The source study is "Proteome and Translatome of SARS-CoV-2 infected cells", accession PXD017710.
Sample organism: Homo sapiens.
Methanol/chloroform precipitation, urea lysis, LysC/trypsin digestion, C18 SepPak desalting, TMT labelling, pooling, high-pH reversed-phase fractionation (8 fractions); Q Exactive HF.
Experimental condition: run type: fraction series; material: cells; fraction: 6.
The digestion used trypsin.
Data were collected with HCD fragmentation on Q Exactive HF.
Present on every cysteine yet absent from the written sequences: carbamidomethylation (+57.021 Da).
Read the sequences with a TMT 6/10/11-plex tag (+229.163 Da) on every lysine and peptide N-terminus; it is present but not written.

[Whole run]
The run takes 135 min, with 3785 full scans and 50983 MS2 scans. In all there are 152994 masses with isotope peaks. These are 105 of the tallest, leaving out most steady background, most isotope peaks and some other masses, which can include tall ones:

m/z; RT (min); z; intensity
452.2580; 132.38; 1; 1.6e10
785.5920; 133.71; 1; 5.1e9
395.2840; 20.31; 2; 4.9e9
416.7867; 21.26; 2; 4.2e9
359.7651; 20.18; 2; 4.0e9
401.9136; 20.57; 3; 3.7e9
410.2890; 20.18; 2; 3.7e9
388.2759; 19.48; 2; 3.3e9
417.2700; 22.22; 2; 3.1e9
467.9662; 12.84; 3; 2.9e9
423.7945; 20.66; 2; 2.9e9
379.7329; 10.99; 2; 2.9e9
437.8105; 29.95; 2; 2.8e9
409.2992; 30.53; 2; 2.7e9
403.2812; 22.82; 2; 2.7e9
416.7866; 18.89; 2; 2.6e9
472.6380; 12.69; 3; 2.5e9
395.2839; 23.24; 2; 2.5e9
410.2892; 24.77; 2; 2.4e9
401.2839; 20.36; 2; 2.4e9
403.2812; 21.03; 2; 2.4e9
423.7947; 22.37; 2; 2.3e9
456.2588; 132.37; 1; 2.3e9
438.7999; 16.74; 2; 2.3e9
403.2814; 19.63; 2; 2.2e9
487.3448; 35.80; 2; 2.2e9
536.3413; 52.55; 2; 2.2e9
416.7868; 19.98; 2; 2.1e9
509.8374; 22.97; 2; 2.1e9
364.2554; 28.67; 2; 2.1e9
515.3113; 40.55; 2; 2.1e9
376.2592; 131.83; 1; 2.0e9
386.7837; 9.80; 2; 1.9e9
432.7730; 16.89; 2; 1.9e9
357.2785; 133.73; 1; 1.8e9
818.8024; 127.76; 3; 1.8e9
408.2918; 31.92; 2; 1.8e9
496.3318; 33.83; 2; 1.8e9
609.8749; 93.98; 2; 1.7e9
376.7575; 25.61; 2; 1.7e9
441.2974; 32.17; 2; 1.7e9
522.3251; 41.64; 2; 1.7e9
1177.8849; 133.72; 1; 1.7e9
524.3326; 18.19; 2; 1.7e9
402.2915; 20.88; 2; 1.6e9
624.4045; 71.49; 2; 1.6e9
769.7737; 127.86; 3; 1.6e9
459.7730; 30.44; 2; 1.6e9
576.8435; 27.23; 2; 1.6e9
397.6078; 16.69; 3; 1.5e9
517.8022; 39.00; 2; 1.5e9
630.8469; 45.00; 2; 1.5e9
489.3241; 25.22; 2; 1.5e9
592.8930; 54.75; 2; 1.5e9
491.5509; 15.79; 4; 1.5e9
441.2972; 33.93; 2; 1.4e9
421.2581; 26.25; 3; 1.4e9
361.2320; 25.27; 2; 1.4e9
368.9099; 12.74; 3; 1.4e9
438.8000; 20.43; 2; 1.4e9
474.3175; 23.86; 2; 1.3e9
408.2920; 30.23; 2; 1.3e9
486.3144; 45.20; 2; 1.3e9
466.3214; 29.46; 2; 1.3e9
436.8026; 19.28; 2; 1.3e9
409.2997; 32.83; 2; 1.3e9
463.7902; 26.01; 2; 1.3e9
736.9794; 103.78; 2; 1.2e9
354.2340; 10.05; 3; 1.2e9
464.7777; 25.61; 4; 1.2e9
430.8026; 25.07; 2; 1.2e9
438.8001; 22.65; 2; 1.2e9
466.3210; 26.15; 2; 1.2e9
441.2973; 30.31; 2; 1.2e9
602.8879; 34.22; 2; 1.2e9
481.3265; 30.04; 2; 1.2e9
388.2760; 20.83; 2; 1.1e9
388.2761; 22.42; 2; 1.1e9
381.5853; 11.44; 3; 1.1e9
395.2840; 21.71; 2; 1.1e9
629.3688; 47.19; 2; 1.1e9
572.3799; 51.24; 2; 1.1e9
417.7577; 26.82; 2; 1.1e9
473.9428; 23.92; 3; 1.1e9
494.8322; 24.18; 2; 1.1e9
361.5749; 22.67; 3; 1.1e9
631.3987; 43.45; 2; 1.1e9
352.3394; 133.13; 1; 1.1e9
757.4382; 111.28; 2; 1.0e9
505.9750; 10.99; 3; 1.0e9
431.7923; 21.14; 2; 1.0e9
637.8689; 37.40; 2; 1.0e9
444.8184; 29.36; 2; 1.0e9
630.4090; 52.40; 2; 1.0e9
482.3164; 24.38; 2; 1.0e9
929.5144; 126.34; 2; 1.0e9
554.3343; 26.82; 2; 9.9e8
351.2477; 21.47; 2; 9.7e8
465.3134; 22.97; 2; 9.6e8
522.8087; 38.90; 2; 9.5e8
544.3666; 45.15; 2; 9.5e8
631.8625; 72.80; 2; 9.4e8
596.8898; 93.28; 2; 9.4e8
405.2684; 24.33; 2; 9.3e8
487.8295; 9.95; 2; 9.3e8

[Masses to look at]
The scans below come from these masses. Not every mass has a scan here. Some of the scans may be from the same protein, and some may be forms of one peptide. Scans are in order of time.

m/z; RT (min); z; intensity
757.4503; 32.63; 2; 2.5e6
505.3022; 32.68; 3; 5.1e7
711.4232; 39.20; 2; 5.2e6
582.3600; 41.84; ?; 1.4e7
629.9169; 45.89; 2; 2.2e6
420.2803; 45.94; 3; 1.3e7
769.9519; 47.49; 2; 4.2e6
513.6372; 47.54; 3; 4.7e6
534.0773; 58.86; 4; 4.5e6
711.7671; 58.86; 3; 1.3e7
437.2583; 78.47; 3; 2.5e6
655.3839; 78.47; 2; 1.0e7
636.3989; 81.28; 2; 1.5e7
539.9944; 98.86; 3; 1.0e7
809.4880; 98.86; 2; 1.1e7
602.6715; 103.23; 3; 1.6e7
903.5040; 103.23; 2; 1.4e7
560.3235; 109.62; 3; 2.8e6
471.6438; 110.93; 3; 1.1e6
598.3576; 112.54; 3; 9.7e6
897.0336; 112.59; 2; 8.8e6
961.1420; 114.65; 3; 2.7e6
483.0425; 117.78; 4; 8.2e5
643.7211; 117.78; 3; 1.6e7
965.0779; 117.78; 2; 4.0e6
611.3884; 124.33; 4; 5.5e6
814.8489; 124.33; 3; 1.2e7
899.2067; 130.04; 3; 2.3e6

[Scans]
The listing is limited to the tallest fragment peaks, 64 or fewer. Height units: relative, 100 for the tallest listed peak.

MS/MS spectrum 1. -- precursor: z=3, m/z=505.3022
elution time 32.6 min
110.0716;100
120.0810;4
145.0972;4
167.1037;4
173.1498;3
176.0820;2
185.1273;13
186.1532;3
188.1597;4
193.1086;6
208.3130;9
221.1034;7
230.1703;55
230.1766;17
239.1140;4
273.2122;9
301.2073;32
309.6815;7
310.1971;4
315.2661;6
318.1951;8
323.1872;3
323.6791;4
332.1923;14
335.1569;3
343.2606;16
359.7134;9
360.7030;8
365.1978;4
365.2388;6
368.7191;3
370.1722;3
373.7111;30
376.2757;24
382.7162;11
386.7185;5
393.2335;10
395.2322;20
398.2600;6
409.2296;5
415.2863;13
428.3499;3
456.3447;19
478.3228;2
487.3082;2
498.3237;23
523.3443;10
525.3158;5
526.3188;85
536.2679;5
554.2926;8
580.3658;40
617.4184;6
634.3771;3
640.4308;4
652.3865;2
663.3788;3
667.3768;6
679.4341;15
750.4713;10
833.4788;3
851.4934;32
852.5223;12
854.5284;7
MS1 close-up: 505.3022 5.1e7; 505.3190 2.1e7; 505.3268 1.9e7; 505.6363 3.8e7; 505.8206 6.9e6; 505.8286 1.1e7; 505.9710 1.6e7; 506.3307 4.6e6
Assigned peaks:
- imm. H, 110.0716
- imm. F, 120.0810
- int(HT-18), 221.1034
- cleaved tag, 230.1703
- int(HT), 239.1140
- a1, 273.2122
- b1, 301.2073
- b4-18(2+), 323.1872
- b4-17(2+), 323.6791
- b4(2+), 332.1923
- b5-18(2+), 373.7111
- y1, 376.2757
- b5(2+), 382.7162
- b2, 398.2600
- b6-18(2+), 409.2296
- a3, 498.3237
- y2, 523.3443
- b3, 526.3188
- y3, 580.3658
- b4, 663.3788
- y4, 679.4341
- y5, 750.4713
Putative peptide: APQHTAVGFK
Posterior probability: 0.99
Alternatives: none in contention
Source protein: 26S proteasome non-ATPase regulatory subunit 3 (PSMD3, O43242)

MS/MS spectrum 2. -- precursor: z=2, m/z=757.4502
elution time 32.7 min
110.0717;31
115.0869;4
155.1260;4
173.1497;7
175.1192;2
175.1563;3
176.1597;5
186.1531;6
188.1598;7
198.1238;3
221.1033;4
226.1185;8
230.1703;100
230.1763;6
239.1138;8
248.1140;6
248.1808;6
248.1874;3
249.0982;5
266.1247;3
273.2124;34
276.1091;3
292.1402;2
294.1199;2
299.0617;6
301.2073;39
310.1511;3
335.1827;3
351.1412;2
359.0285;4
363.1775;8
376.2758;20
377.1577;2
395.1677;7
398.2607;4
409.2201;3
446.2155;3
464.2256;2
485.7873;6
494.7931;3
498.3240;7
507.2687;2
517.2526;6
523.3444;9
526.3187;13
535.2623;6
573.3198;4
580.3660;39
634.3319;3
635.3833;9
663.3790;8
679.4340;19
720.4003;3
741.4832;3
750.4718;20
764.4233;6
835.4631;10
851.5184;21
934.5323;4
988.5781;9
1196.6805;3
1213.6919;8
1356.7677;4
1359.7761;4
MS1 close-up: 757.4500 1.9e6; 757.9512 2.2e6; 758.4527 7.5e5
Same neutral mass as scan 1, in a different charge state and at about the same time. The peaks in common include scan 1's b2, b3, b4, y1, y2, y3, y4 and y5.
Assigned peaks:
- imm. H, 110.0717
- int(PQ-28), 198.1238
- int(HT-18), 221.1033
- int(PQ), 226.1185
- cleaved tag, 230.1703
- int(HT), 239.1138
- int(QH), 266.1247
- a1, 273.2124
- int(HTA-18), 292.1402
- b1, 301.2073
- int(HTA), 310.1511
- int(PQH), 363.1775
- y1, 376.2758
- b2, 398.2607
- int(HTAV), 409.2201
- int(PQHT), 464.2256
- y7-18(2+), 485.7873
- y7(2+), 494.7931
- a3, 498.3240
- y2, 523.3444
- b3, 526.3187
- int(PQHTA), 535.2623
- y3, 580.3660
- int(PQHTAV), 634.3319
- a4, 635.3833
- b4, 663.3790
- y4, 679.4340
- y5, 750.4718
- b5, 764.4233
- b6, 835.4631
- y6, 851.5184
- b7, 934.5323
- y7, 988.5781
- y9, 1213.6919
Putative peptide: APQHTAVGFK
Posterior probability: 0.99
Alternatives: none in contention
Source protein: 26S proteasome non-ATPase regulatory subunit 3 (PSMD3, O43242)

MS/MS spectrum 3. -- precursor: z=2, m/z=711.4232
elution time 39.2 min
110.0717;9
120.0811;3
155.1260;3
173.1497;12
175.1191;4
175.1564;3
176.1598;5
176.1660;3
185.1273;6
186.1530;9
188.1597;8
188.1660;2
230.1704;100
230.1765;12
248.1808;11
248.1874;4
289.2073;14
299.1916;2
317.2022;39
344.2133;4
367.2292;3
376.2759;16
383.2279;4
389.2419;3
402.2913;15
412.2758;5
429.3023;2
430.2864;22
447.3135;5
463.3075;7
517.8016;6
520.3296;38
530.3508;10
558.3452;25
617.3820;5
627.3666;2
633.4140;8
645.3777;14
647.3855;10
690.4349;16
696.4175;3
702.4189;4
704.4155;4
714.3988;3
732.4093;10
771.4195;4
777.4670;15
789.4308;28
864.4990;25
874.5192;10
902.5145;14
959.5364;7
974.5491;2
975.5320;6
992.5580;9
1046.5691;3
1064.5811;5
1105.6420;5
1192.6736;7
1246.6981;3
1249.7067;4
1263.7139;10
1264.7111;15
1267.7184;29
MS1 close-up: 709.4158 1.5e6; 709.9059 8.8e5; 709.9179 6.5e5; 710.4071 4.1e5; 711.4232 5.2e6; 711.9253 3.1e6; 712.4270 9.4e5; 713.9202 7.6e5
Assigned peaks:
- cleaved tag, 230.1704
- a1, 289.2073
- b1, 317.2022
- y1, 376.2759
- a2, 402.2913
- b2-18, 412.2758
- b2, 430.2864
- y2, 463.3075
- y3, 520.3296
- a3, 530.3508
- b3, 558.3452
- a4, 617.3820
- b4-18, 627.3666
- y4, 633.4140
- b4, 645.3777
- y5, 690.4349
- parent-18(2+), 702.4189
- a5, 704.4155
- b5-18, 714.3988
- b5, 732.4093
- b6-18, 771.4195
- y6, 777.4670
- b6, 789.4308
- y7, 864.4990
- a7, 874.5192
- b7, 902.5145
- b8, 959.5364
- y8-18, 974.5491
- y8-17, 975.5320
- y8, 992.5580
- b9, 1046.5691
- y9, 1105.6420
Putative peptide: SLQSSGIGSK
Posterior probability: 0.99
Alternatives: none in contention
Source protein: Stalled ribosome sensor GCN1 (GCN1, Q92616)

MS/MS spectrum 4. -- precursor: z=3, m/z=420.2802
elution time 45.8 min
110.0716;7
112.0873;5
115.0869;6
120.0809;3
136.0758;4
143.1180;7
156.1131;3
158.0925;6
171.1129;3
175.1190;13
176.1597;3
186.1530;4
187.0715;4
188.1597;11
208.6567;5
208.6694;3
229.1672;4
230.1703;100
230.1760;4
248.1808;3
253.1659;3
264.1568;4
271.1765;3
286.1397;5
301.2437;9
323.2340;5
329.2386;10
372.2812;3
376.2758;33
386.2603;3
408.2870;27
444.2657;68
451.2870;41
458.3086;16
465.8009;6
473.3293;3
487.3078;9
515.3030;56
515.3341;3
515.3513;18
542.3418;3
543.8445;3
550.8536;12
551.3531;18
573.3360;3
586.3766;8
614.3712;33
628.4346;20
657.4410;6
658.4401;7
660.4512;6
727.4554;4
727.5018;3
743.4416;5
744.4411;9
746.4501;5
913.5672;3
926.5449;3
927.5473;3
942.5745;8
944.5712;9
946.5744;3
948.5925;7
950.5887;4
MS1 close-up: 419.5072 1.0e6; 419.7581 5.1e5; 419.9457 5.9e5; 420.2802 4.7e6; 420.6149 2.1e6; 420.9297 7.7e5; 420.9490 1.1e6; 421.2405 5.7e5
Assigned peaks:
- imm. R-17, 112.0873
- int(AV-28), 143.1180
- int(AV), 171.1129
- int(DA), 187.0715
- cleaved tag, 230.1703
- int(DAV), 286.1397
- a1, 301.2437
- y3(2+), 323.2340
- b1, 329.2386
- y1, 376.2758
- y5(2+), 408.2870
- b2, 444.2657
- y6(2+), 465.8009
- a3, 487.3078
- b3, 515.3030
- y2-17, 515.3513
- a4, 586.3766
- b4, 614.3712
- y3-17, 628.4346
- b5, 727.4554
- y4-17, 727.5018
- y6-17, 913.5672
Putative peptide: VDAVIRK
Posterior probability: 0.99
Alternatives: none in contention
Source protein: Stalled ribosome sensor GCN1 (GCN1, Q92616)

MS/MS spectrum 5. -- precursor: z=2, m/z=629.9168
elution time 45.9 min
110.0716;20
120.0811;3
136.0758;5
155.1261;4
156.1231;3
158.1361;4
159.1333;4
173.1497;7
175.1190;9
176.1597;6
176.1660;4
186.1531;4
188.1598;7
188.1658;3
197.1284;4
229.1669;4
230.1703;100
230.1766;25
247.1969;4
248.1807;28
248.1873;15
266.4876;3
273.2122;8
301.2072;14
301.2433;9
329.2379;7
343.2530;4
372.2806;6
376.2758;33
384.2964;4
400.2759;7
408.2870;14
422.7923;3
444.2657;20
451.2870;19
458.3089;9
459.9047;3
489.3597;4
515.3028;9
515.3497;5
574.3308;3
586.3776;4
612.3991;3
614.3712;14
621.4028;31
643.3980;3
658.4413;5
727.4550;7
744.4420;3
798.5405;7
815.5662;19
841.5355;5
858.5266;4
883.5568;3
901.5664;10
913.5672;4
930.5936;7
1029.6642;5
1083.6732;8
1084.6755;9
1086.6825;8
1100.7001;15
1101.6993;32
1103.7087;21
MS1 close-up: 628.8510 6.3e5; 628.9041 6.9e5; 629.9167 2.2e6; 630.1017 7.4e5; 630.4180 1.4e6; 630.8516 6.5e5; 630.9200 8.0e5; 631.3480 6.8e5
Same neutral mass as scan 4, at another charge and at about the same time. The peaks in common include that scan's b1, b2, b3, b4, b5, y1 and y5(2+).
Assigned peaks:
- cleaved tag, 230.1703
- a1, 301.2433
- b1, 329.2379
- y1, 376.2758
- y5(2+), 408.2870
- b2, 444.2657
- b3, 515.3028
- y2-17, 515.3497
- a4, 586.3776
- b4, 614.3712
- parent-17(2+), 621.4028
- b5, 727.4550
- y5-17, 798.5405
- y5, 815.5662
- b6, 883.5568
- y6-17, 913.5672
- y6, 930.5936
Putative peptide: VDAVIRK
Posterior probability: 0.99
Alternatives: none in contention
Source protein: Stalled ribosome sensor GCN1 (GCN1, Q92616)

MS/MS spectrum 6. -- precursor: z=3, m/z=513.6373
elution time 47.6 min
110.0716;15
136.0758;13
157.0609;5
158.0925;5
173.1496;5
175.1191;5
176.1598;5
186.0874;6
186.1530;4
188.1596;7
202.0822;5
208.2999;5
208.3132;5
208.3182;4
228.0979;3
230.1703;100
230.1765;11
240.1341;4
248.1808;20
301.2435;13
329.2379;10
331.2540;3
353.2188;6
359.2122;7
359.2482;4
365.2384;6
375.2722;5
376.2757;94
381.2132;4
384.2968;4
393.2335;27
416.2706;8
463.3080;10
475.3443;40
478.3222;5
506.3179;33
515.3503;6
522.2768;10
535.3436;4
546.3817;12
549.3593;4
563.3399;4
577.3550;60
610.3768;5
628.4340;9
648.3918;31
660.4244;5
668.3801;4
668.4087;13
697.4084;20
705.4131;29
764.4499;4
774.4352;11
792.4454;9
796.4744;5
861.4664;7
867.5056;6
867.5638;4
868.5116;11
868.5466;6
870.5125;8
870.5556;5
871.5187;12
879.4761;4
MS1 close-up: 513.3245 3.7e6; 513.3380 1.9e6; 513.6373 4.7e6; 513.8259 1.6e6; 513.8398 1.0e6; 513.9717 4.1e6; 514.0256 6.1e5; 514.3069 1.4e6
Assigned peaks:
- imm. Y, 136.0758
- int(NA-28), 158.0925
- int(NA), 186.0874
- int(SN), 202.0822
- cleaved tag, 230.1703
- y1-17, 359.2482
- a1, 365.2384
- y1, 376.2757
- b1, 393.2335
- y2, 475.3443
- a2, 478.3222
- b2, 506.3179
- y3, 546.3817
- a3, 549.3593
- b3, 577.3550
- b4, 648.3918
- y4, 660.4244
- b5, 705.4131
- a6, 764.4499
- b6-18, 774.4352
- b6, 792.4454
- b7-18, 861.4664
- b7, 879.4761
Putative peptide: YLAAGSSNAVK
Posterior probability: 0.99
Alternatives: none in contention
Source protein: Rab-like protein 3 (RABL3, Q5HYI8)

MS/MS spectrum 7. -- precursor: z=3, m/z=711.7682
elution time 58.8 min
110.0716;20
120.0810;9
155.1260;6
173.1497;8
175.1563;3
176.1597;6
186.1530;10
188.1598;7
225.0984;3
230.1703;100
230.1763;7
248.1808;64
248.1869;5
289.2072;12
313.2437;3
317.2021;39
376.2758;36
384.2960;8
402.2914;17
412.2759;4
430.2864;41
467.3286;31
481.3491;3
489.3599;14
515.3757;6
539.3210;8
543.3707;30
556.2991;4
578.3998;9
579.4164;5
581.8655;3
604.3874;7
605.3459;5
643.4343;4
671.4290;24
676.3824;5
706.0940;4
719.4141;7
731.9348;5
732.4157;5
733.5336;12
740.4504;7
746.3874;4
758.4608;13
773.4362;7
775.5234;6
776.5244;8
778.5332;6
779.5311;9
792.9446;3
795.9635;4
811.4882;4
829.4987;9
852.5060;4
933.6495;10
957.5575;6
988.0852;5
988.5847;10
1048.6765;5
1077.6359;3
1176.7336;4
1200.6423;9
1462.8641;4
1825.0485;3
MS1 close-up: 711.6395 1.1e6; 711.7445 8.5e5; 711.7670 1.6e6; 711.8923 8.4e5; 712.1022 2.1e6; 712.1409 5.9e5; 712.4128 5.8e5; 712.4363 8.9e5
Assigned peaks:
- cleaved tag, 230.1703
- a1, 289.2072
- b1, 317.2021
- y1, 376.2758
- a2, 402.2914
- b2-18, 412.2759
- b2, 430.2864
- y4(2+), 467.3286
- a3, 515.3757
- b3, 543.3707
- a4, 643.4343
- b4, 671.4290
- parent-17(3+), 706.0940
- y9(2+), 731.9348
- y2, 733.5336
- b5-18, 740.4504
- b5, 758.4608
- y10(2+), 795.9635
- b6-18, 811.4882
- b6, 829.4987
- y11(2+), 852.5060
- y4, 933.6495
- b7, 957.5575
- y5, 1048.6765
- y6, 1176.7336
- b9, 1200.6423
- y9, 1462.8641
Putative peptide: SIIQSAQQDSIKK
Posterior probability: 0.99
Alternatives: none in contention
Source protein: Stalled ribosome sensor GCN1 (GCN1, Q92616)

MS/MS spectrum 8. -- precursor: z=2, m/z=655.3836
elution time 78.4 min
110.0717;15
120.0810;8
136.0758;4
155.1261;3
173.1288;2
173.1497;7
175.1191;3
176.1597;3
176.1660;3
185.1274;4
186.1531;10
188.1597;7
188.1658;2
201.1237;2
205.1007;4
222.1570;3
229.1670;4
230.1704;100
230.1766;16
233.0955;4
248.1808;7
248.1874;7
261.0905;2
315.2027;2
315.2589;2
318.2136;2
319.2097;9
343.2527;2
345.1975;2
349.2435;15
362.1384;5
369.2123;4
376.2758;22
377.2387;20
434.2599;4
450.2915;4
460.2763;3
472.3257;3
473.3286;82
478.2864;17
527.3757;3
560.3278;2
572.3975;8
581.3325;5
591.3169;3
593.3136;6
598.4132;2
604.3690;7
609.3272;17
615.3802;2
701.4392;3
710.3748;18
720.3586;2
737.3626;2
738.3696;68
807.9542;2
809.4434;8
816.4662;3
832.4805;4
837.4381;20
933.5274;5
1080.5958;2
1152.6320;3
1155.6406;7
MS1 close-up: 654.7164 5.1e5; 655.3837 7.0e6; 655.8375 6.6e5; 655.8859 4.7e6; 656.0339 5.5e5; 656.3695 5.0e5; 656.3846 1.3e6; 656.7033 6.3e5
Assigned peaks:
- imm. F, 120.0810
- int(TM-28), 205.1007
- cleaved tag, 230.1704
- int(TM), 233.0955
- int(ME), 261.0905
- a1, 349.2435
- int(TME), 362.1384
- y1, 376.2758
- b1, 377.2387
- a2, 450.2915
- b2-18, 460.2763
- y2, 473.3286
- b2, 478.2864
- y3, 572.3975
- a3, 581.3325
- b3-18, 591.3169
- b3, 609.3272
- y4, 701.4392
- a4, 710.3748
- b4-18, 720.3586
- b4, 738.3696
- a5, 809.4434
- y5, 832.4805
- b5, 837.4381
- y6, 933.5274
Putative peptide: FTMEVPK
Posterior probability: 0.99
Alternatives: none in contention
Source protein: Stalled ribosome sensor GCN1 (GCN1, Q92616)

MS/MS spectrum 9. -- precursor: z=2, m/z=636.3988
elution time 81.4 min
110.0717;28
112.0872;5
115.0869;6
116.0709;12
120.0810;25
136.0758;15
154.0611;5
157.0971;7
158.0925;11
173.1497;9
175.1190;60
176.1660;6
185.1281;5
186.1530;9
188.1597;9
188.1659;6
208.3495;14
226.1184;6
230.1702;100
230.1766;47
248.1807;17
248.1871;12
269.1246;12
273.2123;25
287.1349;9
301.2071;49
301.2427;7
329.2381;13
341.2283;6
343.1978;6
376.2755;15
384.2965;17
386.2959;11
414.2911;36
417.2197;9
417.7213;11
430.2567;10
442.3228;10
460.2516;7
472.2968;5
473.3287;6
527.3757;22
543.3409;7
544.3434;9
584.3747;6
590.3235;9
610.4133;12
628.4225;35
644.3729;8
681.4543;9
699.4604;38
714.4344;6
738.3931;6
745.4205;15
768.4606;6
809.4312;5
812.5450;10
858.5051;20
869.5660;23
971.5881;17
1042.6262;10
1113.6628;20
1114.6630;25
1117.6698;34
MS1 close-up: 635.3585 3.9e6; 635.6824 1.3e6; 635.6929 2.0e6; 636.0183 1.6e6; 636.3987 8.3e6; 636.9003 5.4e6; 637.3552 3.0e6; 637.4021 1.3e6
Assigned peaks:
- imm. R-17, 112.0872
- int(GV), 157.0971
- y1-17, 158.0925
- y1, 175.1190
- int(AL), 185.1281
- cleaved tag, 230.1702
- a1, 273.2123
- y2-17, 287.1349
- b1, 301.2071
- int(TALG), 343.1978
- a2, 386.2959
- b2, 414.2911
- y4, 460.2516
- b3, 527.3757
- b4-18, 610.4133
- b4, 628.4225
- y6, 644.3729
- b5-18, 681.4543
- b5, 699.4604
- y7, 745.4205
- b6, 812.5450
- y8, 858.5051
- b7, 869.5660
- y9, 971.5881
Putative peptide: AIITALGVER
Posterior probability: 0.99
Alternatives: none in contention
Source protein: Stalled ribosome sensor GCN1 (GCN1, Q92616)

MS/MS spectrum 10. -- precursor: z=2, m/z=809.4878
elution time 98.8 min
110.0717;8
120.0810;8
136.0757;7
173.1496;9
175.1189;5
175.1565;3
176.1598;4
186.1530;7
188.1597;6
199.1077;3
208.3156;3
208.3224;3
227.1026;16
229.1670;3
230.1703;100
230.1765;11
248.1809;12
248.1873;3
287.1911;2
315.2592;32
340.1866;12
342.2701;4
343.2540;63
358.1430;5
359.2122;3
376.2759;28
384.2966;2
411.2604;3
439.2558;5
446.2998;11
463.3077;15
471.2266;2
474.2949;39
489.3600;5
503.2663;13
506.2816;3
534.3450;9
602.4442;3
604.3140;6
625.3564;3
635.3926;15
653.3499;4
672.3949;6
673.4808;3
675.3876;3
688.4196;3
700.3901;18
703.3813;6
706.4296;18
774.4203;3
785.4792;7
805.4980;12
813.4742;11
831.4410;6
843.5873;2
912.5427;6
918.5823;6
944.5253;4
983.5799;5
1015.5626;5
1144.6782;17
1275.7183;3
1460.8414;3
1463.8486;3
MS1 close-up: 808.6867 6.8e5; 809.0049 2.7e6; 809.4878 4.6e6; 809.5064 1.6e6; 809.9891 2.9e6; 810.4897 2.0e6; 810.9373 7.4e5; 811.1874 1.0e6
Assigned peaks:
- int(PE-28), 199.1077
- int(PE), 227.1026
- cleaved tag, 230.1703
- a1, 315.2592
- int(PEI), 340.1866
- b1, 343.2540
- int(MPE), 358.1430
- y1, 376.2759
- int(PEIV), 439.2558
- a2, 446.2998
- y2, 463.3077
- int(MPEI), 471.2266
- b2, 474.2949
- y3, 534.3450
- y4, 635.3926
- a4, 672.3949
- y5-18, 688.4196
- b4, 700.3901
- y5, 706.4296
- a5, 785.4792
- y6, 805.4980
- b5, 813.4742
- b6, 912.5427
- y7, 918.5823
- b7, 983.5799
- y9, 1144.6782
- y10, 1275.7183
Putative peptide: LMPEIVATASK
Posterior probability: 0.99
Alternatives: none in contention
Source protein: Stalled ribosome sensor GCN1 (GCN1, Q92616)
Looks chimeric with: GTDTVAGLALIK/2 at m/z 809.00, with y2 489.3600, b3 503.2663, y3 602.4442, b4 604.3140, y4 673.4808, b5 703.3813, b6 774.4203, b7 831.4410, y6 843.5873, b8 944.5253, b9 1015.5626

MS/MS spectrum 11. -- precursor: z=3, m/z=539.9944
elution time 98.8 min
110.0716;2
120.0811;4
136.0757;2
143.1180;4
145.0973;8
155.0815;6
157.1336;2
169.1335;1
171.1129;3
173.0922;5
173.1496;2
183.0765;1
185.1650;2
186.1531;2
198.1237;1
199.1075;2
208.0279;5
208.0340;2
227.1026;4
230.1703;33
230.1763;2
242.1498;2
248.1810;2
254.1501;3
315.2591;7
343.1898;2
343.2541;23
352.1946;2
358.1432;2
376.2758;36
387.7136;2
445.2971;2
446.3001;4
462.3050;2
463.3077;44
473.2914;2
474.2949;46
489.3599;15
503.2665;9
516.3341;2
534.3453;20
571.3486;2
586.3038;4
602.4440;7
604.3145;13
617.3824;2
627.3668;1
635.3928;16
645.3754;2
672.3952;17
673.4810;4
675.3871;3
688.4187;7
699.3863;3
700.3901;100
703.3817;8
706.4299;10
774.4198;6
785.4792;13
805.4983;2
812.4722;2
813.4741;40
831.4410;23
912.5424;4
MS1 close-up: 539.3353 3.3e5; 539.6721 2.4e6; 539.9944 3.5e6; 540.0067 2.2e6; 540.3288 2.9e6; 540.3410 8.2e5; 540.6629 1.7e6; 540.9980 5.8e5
Same neutral mass as scan 10, in a different charge state and at about the same time. Shared peaks include that scan's b5, b6, y1, y2, y3, y4, y5 and y6.
Assigned peaks:
- int(VA-28), 143.1180
- int(AT-28), 145.0973
- int(AT-18), 155.0815
- int(VA), 171.1129
- int(AT), 173.0922
- int(PE-28), 199.1075
- int(PE), 227.1026
- cleaved tag, 230.1703
- a1, 315.2591
- b1, 343.2541
- int(MPE), 358.1432
- y1, 376.2758
- y2-18, 445.2971
- a2, 446.3001
- y2, 463.3077
- b2, 474.2949
- y3-18, 516.3341
- y3, 534.3453
- b3, 571.3486
- y4-18, 617.3824
- y4, 635.3928
- a4, 672.3952
- y5-18, 688.4187
- b4, 700.3901
- y5, 706.4299
- a5, 785.4792
- y6, 805.4983
- b5, 813.4741
- b6, 912.5424
Putative peptide: LMPEIVATASK
Posterior probability: 0.99
Alternatives: none in contention
Source protein: Stalled ribosome sensor GCN1 (GCN1, Q92616)
Looks chimeric with: GTDTVAGLALIK/3 at m/z 539.67, with y2 489.3599, b3 503.2665, y3 602.4440, b4 604.3145, y4 673.4810, b5 703.3817, b6 774.4198, b7 831.4410

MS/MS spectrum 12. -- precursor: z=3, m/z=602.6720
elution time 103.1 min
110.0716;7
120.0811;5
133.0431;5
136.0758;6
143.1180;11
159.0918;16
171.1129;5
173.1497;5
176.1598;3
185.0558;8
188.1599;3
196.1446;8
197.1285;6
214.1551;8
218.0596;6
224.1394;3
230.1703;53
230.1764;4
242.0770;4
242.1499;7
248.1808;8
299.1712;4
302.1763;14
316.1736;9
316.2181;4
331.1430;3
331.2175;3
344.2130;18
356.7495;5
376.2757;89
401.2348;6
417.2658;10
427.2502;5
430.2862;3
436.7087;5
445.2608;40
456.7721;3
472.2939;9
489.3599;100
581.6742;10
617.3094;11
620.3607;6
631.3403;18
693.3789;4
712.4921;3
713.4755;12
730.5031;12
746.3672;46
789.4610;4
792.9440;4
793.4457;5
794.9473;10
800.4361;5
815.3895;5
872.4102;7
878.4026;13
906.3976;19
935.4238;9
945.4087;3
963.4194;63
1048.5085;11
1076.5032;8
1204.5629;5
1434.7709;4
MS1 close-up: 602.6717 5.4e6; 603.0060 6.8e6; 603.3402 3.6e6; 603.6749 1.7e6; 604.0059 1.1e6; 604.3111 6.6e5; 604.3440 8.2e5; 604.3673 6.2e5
Assigned peaks:
- imm. C(cam), 133.0431
- int(GL-28), 143.1180
- imm. W, 159.0918
- int(GL), 171.1129
- int(LQ-28), 214.1551
- int(CG), 218.0596
- cleaved tag, 230.1703
- int(LQ), 242.1499
- int(GLQ), 299.1712
- a1, 316.2181
- int(CGL), 331.1430
- b1, 344.2130
- y1, 376.2757
- a2, 417.2658
- b2-18, 427.2502
- b2, 445.2608
- y2, 489.3599
- b3, 631.3403
- y4-18, 712.4921
- y4-17, 713.4755
- y4, 730.5031
- b4, 746.3672
- a5, 878.4026
- b5, 906.3976
- a6, 935.4238
- b6-18, 945.4087
- b6, 963.4194
- a7, 1048.5085
- b7, 1076.5032
- b8, 1204.5629
Putative peptide: NTWDCGLQILK
Posterior probability: 0.99
Alternatives: none in contention
Source protein: Tricarboxylate transport protein, mitochondrial (SLC25A1, P53007)

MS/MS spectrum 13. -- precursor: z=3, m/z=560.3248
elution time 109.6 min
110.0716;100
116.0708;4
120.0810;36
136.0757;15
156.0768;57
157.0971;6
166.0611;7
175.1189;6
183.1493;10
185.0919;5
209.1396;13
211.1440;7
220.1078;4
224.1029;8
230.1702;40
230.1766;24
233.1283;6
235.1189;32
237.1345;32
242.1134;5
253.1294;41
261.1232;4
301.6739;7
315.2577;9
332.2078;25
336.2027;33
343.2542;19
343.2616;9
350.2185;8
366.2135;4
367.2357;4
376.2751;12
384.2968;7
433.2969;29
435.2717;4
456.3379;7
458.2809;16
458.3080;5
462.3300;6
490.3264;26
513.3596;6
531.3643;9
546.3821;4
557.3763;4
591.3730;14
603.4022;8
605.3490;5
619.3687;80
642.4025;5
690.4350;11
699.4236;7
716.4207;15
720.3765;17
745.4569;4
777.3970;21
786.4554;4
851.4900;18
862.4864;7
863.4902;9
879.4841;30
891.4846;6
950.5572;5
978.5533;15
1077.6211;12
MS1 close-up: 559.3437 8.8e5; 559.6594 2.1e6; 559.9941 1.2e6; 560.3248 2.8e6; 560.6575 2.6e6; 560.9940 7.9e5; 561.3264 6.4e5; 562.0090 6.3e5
Assigned peaks:
- imm. H, 110.0716
- imm. F, 120.0810
- imm. Y, 136.0757
- y1, 156.0768
- int(LP-28), 183.1493
- int(VH-28), 209.1396
- int(LP), 211.1440
- cleaved tag, 230.1702
- int(PY-28), 233.1283
- y2-18, 235.1189
- int(VH), 237.1345
- y2, 253.1294
- int(PY), 261.1232
- y5(2+), 301.6739
- a1, 315.2577
- int(VVH), 336.2027
- b1, 343.2542
- int(HVL), 350.2185
- y3, 366.2135
- int(VVHV), 435.2717
- a2, 462.3300
- b2, 490.3264
- a3, 591.3730
- b3, 619.3687
- b4, 716.4207
- a5, 851.4900
- b5, 879.4841
- a6, 950.5572
- b6, 978.5533
- b7, 1077.6211
Putative peptide: LFEPYVVHVLPH
Posterior probability: 0.99
Alternatives: none in contention
Source protein: Stalled ribosome sensor GCN1 (GCN1, Q92616)

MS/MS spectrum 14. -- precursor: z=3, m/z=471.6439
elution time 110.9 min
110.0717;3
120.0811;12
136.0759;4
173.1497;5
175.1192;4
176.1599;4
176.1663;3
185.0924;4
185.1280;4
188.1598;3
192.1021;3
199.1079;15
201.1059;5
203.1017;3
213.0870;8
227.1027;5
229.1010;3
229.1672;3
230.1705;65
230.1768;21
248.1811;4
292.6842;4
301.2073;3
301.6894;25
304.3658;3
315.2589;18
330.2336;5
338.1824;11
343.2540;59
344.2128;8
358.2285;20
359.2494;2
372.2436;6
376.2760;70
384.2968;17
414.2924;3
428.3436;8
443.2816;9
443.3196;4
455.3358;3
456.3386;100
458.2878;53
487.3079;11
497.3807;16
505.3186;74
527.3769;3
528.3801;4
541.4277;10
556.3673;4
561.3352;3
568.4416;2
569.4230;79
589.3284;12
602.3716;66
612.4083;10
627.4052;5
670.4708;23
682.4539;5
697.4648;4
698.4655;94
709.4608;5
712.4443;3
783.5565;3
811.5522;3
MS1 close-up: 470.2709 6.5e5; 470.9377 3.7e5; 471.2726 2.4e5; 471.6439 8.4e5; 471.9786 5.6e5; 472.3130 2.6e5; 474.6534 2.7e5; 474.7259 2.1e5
Assigned peaks:
- int(PE-28), 199.1079
- int(PE), 227.1027
- cleaved tag, 230.1705
- y3-18(2+), 292.6842
- y3(2+), 301.6894
- a1, 315.2589
- b1, 343.2540
- y4(2+), 358.2285
- y1-17, 359.2494
- y1, 376.2760
- a2, 428.3436
- b2, 456.3386
- y2-18, 487.3079
- y2, 505.3186
- a3, 541.4277
- b3, 569.4230
- y3, 602.3716
- a4, 670.4708
- b4, 698.4655
- a5, 783.5565
- b5, 811.5522
Putative peptide: LLLEIPEK
Posterior probability: 0.99
Alternatives: none in contention
Source protein: Conserved oligomeric Golgi complex subunit 1 (COG1, Q8WTW3)

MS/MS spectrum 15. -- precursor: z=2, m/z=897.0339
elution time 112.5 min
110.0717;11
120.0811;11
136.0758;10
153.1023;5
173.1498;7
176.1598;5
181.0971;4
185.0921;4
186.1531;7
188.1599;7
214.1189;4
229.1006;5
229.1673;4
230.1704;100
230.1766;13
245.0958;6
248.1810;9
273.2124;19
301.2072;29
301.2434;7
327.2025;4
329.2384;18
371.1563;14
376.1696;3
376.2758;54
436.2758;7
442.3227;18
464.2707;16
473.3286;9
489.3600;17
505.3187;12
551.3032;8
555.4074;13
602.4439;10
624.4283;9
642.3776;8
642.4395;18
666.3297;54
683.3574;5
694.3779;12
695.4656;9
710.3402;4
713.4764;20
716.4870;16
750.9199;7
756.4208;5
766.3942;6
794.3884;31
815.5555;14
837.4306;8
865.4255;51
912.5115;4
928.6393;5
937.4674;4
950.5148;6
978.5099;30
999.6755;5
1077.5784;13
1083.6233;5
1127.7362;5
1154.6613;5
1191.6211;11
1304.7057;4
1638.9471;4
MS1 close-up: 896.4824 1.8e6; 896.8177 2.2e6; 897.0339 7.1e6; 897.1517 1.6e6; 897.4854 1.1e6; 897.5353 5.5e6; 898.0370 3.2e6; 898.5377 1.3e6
Assigned peaks:
- imm. Y, 136.0758
- int(VN), 214.1189
- cleaved tag, 230.1704
- a1, 273.2124
- b1, 301.2072
- int(IVN), 327.2025
- y1, 376.2758
- a2, 436.2758
- b2, 464.2707
- y2, 489.3600
- b3, 551.3032
- y3, 602.4439
- b4, 666.3297
- y4, 716.4870
- a5, 766.3942
- b5, 794.3884
- y5, 815.5555
- a6, 837.4306
- b6, 865.4255
- y6, 928.6393
- a7, 950.5148
- b7, 978.5099
- y7, 999.6755
- b8, 1077.5784
- y8, 1127.7362
- b9, 1191.6211
- b10, 1304.7057
Putative peptide: AYSDQAIVNLLK
Posterior probability: 0.99
Alternatives: none in contention
Source protein: Stalled ribosome sensor GCN1 (GCN1, Q92616)

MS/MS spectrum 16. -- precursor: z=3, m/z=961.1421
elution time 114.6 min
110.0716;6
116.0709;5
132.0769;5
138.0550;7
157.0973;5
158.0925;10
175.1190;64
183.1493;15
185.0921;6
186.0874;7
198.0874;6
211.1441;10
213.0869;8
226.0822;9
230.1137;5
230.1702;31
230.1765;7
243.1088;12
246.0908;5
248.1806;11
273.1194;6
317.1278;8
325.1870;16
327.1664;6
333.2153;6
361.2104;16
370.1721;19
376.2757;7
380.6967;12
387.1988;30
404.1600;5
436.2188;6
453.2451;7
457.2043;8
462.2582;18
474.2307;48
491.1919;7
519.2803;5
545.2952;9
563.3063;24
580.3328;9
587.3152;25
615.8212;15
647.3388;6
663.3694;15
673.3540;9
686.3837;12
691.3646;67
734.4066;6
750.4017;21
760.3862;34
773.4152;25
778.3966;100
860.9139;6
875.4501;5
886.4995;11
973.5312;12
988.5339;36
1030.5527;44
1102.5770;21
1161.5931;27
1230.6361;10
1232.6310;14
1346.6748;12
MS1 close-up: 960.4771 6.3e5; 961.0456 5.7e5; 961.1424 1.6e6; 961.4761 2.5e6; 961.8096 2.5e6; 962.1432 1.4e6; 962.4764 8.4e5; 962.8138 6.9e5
Assigned peaks:
- int(SP-28), 157.0973
- y1-17, 158.0925
- y1, 175.1190
- int(PL-28), 183.1493
- int(SP), 185.0921
- int(NA), 186.0874
- int(PL), 211.1441
- int(PD), 213.0869
- int(TQ), 230.1137
- cleaved tag, 230.1702
- int(NQ), 243.1088
- int(MN), 246.0908
- y2-17, 273.1194
- int(MNA), 317.1278
- int(PLN), 325.1870
- a1, 333.2153
- b1, 361.2104
- y3-17, 370.1721
- y3, 387.1988
- int(SMNA), 404.1600
- int(PLNQ), 453.2451
- y4-17, 457.2043
- b2, 462.2582
- y4, 474.2307
- b3-18, 545.2952
- b3, 563.3063
- y5, 587.3152
- a4, 663.3694
- b4-18, 673.3540
- y6, 686.3837
- b4, 691.3646
- a5, 750.4017
- b5-18, 760.3862
- y7, 773.4152
- b5, 778.3966
- b6, 875.4501
- y8, 886.4995
- y9, 973.5312
- b7, 988.5339
- y10, 1030.5527
- b8, 1102.5770
- y11, 1161.5931
- b9, 1230.6361
- y12, 1232.6310
- y13, 1346.6748
Putative peptide: MTTQSPLNQSSMNAMGSLSVLSPDR
Posterior probability: 0.99
Alternatives: none in contention
Source protein: Stalled ribosome sensor GCN1 (GCN1, Q92616)

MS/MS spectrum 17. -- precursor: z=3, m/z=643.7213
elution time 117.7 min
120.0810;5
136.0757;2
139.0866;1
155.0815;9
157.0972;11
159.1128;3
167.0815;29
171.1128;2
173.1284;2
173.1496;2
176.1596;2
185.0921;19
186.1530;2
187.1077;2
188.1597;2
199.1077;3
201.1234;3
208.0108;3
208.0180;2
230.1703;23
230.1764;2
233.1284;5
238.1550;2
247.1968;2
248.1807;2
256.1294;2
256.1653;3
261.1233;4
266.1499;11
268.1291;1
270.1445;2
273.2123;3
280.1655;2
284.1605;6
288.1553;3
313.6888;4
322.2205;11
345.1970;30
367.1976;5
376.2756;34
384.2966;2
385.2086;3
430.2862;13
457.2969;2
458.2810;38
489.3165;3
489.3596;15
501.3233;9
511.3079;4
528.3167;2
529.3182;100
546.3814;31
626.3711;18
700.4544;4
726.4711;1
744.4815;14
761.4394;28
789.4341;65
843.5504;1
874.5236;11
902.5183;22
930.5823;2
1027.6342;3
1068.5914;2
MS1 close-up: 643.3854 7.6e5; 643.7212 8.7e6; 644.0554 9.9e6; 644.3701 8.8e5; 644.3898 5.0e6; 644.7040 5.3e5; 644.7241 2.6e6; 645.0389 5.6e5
Assigned peaks:
- imm. Y, 136.0757
- int(PG), 155.0815
- int(PS-28), 157.0972
- int(SV-28), 159.1128
- int(PS-18), 167.0815
- int(GL), 171.1128
- int(VT-28), 173.1284
- int(PS), 185.0921
- int(SV), 187.1077
- int(TP), 199.1077
- int(VT), 201.1234
- cleaved tag, 230.1703
- int(PY-28), 233.1284
- int(TPG), 256.1294
- int(PY), 261.1233
- int(PSV-18), 266.1499
- int(SVT-18), 270.1445
- int(PSV), 284.1605
- int(SVT), 288.1553
- y4(2+), 322.2205
- b1, 345.1970
- y1, 376.2756
- int(PSVT), 385.2086
- a2, 430.2862
- b2, 458.2810
- y2, 489.3596
- a3, 501.3233
- b3-18, 511.3079
- b3, 529.3182
- y3, 546.3814
- b4, 626.3711
- y5-18, 726.4711
- y5, 744.4815
- a5, 761.4394
- b5, 789.4341
- y6, 843.5504
- a6, 874.5236
- b6, 902.5183
- y7, 930.5823
- y8, 1027.6342
- b8-18, 1068.5914
Putative peptide: DLAPYLPSVTPGLK
Posterior probability: 0.99
Alternatives: none in contention
Source protein: Stalled ribosome sensor GCN1 (GCN1, Q92616)

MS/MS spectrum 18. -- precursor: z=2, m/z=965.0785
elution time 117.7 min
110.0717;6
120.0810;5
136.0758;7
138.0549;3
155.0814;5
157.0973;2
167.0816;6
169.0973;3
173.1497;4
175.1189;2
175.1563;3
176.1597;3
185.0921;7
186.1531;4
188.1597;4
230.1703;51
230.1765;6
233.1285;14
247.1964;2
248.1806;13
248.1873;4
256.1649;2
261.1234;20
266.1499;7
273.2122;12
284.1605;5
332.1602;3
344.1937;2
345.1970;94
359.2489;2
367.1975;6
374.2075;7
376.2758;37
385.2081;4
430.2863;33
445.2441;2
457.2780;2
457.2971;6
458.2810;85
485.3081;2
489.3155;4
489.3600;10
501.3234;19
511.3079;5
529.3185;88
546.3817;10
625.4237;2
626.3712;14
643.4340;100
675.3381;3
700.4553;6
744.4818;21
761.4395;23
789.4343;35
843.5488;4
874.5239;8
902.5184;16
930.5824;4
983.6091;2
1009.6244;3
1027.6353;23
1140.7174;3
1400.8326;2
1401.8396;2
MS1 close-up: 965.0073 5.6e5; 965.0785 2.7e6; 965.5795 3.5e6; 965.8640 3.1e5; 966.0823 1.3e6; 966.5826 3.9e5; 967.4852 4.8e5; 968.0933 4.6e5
Same neutral mass as scan 17, at another charge and at about the same time. Shared peaks include that scan's b6, y1, y2, y3, y5, y6, y7 and y8.
Assigned peaks:
- imm. Y, 136.0758
- int(PG), 155.0814
- int(PS-28), 157.0973
- int(PS-18), 167.0816
- int(AP), 169.0973
- int(PS), 185.0921
- cleaved tag, 230.1703
- int(PY-28), 233.1285
- int(PY), 261.1234
- int(PSV-18), 266.1499
- int(PSV), 284.1605
- int(APY), 332.1602
- b1, 345.1970
- y1-17, 359.2489
- int(PYL), 374.2075
- y1, 376.2758
- int(PSVT), 385.2081
- a2, 430.2863
- int(LAPY), 445.2441
- y7-17(2+), 457.2780
- b2, 458.2810
- y2, 489.3600
- a3, 501.3234
- b3-18, 511.3079
- b3, 529.3185
- y3, 546.3817
- y4-18, 625.4237
- b4, 626.3712
- y4, 643.4340
- y5, 744.4818
- a5, 761.4395
- b5, 789.4343
- y6, 843.5488
- a6, 874.5239
- b6, 902.5184
- y7, 930.5824
- y8-18, 1009.6244
- y8, 1027.6353
- y9, 1140.7174
- y11, 1400.8326
- y11+i, 1401.8396
Putative peptide: DLAPYLPSVTPGLK
Posterior probability: 0.99
Alternatives: none in contention
Source protein: Stalled ribosome sensor GCN1 (GCN1, Q92616)

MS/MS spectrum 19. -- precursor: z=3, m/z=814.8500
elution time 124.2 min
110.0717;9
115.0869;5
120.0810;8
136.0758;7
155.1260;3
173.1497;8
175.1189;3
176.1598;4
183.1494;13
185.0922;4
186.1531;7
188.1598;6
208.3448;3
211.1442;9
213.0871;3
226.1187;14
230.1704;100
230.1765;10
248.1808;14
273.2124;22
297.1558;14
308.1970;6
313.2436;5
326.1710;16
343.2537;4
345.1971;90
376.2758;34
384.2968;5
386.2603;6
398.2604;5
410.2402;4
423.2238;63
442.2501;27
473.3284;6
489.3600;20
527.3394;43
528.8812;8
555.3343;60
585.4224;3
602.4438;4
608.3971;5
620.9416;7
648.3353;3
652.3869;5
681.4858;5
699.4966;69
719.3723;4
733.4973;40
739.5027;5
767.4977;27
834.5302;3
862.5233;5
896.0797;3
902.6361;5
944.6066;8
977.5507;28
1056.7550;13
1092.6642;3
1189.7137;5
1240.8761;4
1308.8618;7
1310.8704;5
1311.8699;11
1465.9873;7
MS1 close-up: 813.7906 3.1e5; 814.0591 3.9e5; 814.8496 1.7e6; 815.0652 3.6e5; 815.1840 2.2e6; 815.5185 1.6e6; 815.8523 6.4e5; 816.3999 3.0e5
Assigned peaks:
- int(PL-28), 183.1494
- int(DP-28), 185.0922
- int(PL), 211.1442
- int(DP), 213.0871
- int(PQ), 226.1187
- cleaved tag, 230.1704
- int(PQA), 297.1558
- int(PLP), 308.1970
- int(PLD), 326.1710
- b1, 345.1971
- y1, 376.2758
- int(PQAI), 410.2402
- int(PPLD), 423.2238
- b2, 442.2501
- y2, 489.3600
- a3, 527.3394
- y5(2+), 528.8812
- b3, 555.3343
- y6(2+), 585.4224
- y3, 602.4438
- y7(2+), 620.9416
- int(PPLDPQ), 648.3353
- b4, 652.3869
- y4-18, 681.4858
- y4, 699.4966
- y9(2+), 733.4973
- int(PQAIK), 767.4977
- a6, 834.5302
- b6, 862.5233
- y12(2+), 896.0797
- y13(2+), 944.6066
- b7, 977.5507
- y5, 1056.7550
- y7, 1240.8761
- y9, 1465.9873
Putative peptide: DPLPPLDPQAIKPILK
Posterior probability: 0.99
Alternatives: none in contention
Source protein: Stalled ribosome sensor GCN1 (GCN1, Q92616)

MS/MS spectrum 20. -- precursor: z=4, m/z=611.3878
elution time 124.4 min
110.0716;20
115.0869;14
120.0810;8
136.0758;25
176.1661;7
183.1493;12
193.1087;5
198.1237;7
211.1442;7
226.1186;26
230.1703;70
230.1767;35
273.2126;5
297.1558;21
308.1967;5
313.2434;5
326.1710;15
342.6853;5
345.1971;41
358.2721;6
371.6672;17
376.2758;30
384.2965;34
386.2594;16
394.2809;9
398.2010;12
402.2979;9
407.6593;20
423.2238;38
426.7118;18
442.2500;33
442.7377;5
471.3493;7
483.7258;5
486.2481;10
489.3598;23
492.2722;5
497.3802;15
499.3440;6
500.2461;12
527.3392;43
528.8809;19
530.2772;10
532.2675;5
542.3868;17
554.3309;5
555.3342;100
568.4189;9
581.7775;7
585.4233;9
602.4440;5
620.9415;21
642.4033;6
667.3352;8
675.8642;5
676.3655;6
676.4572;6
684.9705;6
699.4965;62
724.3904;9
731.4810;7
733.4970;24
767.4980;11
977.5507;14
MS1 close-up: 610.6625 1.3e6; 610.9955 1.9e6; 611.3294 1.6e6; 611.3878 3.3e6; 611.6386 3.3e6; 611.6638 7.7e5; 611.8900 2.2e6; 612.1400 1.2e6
The same neutral mass as scan 19, at another charge and at about the same time. Recurring here: scan 19's y1, y2, y3, y4, y5(2+), y6(2+), y7(2+) and y9(2+).
Assigned peaks:
- int(PL-28), 183.1493
- int(PQ-28), 198.1237
- int(PL), 211.1442
- int(PQ), 226.1186
- cleaved tag, 230.1703
- int(PQA), 297.1558
- int(PLP), 308.1967
- int(PLD), 326.1710
- b1, 345.1971
- y1, 376.2758
- int(PPLD), 423.2238
- b2, 442.2500
- y2-18, 471.3493
- y2, 489.3598
- a3, 527.3392
- y5(2+), 528.8809
- int(AIK), 542.3868
- b3, 555.3342
- y6(2+), 585.4233
- y3, 602.4440
- y7(2+), 620.9415
- y8-17(2+), 676.4572
- y8(2+), 684.9705
- y4, 699.4965
- y9(2+), 733.4970
- int(PQAIK), 767.4980
- b7, 977.5507
Putative peptide: DPLPPLDPQAIKPILK
Posterior probability: 0.99
Alternatives: none in contention
Source protein: Stalled ribosome sensor GCN1 (GCN1, Q92616)

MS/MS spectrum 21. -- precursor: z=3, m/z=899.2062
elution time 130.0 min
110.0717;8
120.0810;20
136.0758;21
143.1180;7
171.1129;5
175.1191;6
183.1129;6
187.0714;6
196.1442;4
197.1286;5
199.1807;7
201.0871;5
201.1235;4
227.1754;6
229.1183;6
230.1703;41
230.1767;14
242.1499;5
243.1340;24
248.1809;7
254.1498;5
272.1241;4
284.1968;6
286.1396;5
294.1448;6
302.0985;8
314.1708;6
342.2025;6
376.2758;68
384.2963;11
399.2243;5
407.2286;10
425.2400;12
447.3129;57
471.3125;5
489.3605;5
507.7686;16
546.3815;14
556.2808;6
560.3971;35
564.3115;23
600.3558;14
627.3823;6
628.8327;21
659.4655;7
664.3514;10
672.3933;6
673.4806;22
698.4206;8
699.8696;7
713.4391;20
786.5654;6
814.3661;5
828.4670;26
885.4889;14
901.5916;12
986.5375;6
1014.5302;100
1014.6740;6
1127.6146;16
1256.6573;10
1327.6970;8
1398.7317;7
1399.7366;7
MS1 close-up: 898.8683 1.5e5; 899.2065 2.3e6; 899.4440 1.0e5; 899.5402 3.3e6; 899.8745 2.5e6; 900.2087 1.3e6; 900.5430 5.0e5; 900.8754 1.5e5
Assigned peaks:
- int(LG-28), 143.1180
- int(LG), 171.1129
- int(GE), 187.0714
- int(LL-28), 199.1807
- int(EA), 201.0871
- int(LD-28), 201.1235
- int(LL), 227.1754
- int(LD), 229.1183
- cleaved tag, 230.1703
- int(ALG), 242.1499
- int(EL), 243.1340
- int(EAA), 272.1241
- int(LGL), 284.1968
- int(LDG), 286.1396
- int(DGE), 302.0985
- int(LEA), 314.1708
- int(LLD), 342.2025
- y1, 376.2758
- int(GLLD), 399.2243
- y2, 447.3129
- b2, 471.3125
- y3, 560.3971
- b3, 600.3558
- y4, 673.4806
- b4, 713.4391
- y5, 786.5654
- b5, 828.4670
- b6, 885.4889
- y6, 901.5916
- a7, 986.5375
- b7, 1014.5302
- y7, 1014.6740
- b8, 1127.6146
- b9, 1256.6573
- b10, 1327.6970
- b11, 1398.7317
- b11+i, 1399.7366
Putative peptide: LQELDGELEAALGLLDIILAK
Posterior probability: 0.99
Alternatives: none in contention
Source protein: Stalled ribosome sensor GCN1 (GCN1, Q92616)

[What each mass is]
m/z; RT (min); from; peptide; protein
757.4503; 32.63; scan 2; APQHTAVGFK; PSMD3
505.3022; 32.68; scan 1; APQHTAVGFK; PSMD3
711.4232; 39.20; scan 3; SLQSSGIGSK; GCN1
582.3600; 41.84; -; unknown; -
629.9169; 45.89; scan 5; VDAVIRK; GCN1
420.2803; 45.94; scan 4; VDAVIRK; GCN1
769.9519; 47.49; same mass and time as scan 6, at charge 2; YLAAGSSNAVK; RABL3
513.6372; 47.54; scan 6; YLAAGSSNAVK; RABL3
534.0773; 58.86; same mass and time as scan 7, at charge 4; SIIQSAQQDSIKK; GCN1
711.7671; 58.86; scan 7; SIIQSAQQDSIKK; GCN1
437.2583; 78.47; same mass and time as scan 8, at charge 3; FTMEVPK; GCN1
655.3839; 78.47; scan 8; FTMEVPK; GCN1
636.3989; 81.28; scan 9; AIITALGVER; GCN1
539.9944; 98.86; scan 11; LMPEIVATASK; GCN1
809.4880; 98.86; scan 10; LMPEIVATASK; GCN1
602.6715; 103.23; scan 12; NTWDCGLQILK; SLC25A1
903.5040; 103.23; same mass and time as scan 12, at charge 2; NTWDCGLQILK; SLC25A1
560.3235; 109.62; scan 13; LFEPYVVHVLPH; GCN1
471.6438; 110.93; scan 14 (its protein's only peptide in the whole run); LLLEIPEK; COG1 (rests on one peptide)
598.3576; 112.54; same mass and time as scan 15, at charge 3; AYSDQAIVNLLK; GCN1
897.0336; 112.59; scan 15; AYSDQAIVNLLK; GCN1
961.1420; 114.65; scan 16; MTTQSPLNQSSMNAMGSLSVLSPDR; GCN1
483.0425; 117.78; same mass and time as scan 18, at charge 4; DLAPYLPSVTPGLK; GCN1
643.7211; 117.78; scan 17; DLAPYLPSVTPGLK; GCN1
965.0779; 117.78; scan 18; DLAPYLPSVTPGLK; GCN1
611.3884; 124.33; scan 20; DPLPPLDPQAIKPILK; GCN1
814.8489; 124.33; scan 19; DPLPPLDPQAIKPILK; GCN1
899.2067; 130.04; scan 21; LQELDGELEAALGLLDIILAK; GCN1

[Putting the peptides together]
- Scans 3, 4, 5, 7, 8, 9, 10, 11, 13, 15, 16, 17, 18, 19, 20 and 21: 12 peptides of Stalled ribosome sensor GCN1 (GCN1, Q92616). These scans cover residues 92-101, 417-423, 713-737, 777-789, 848-868, 1452-1463, 1650-1663, 1735-1745, 1872-1881, 2419-2425, 2580-2595 and 2610-2621 of its 2671 residues.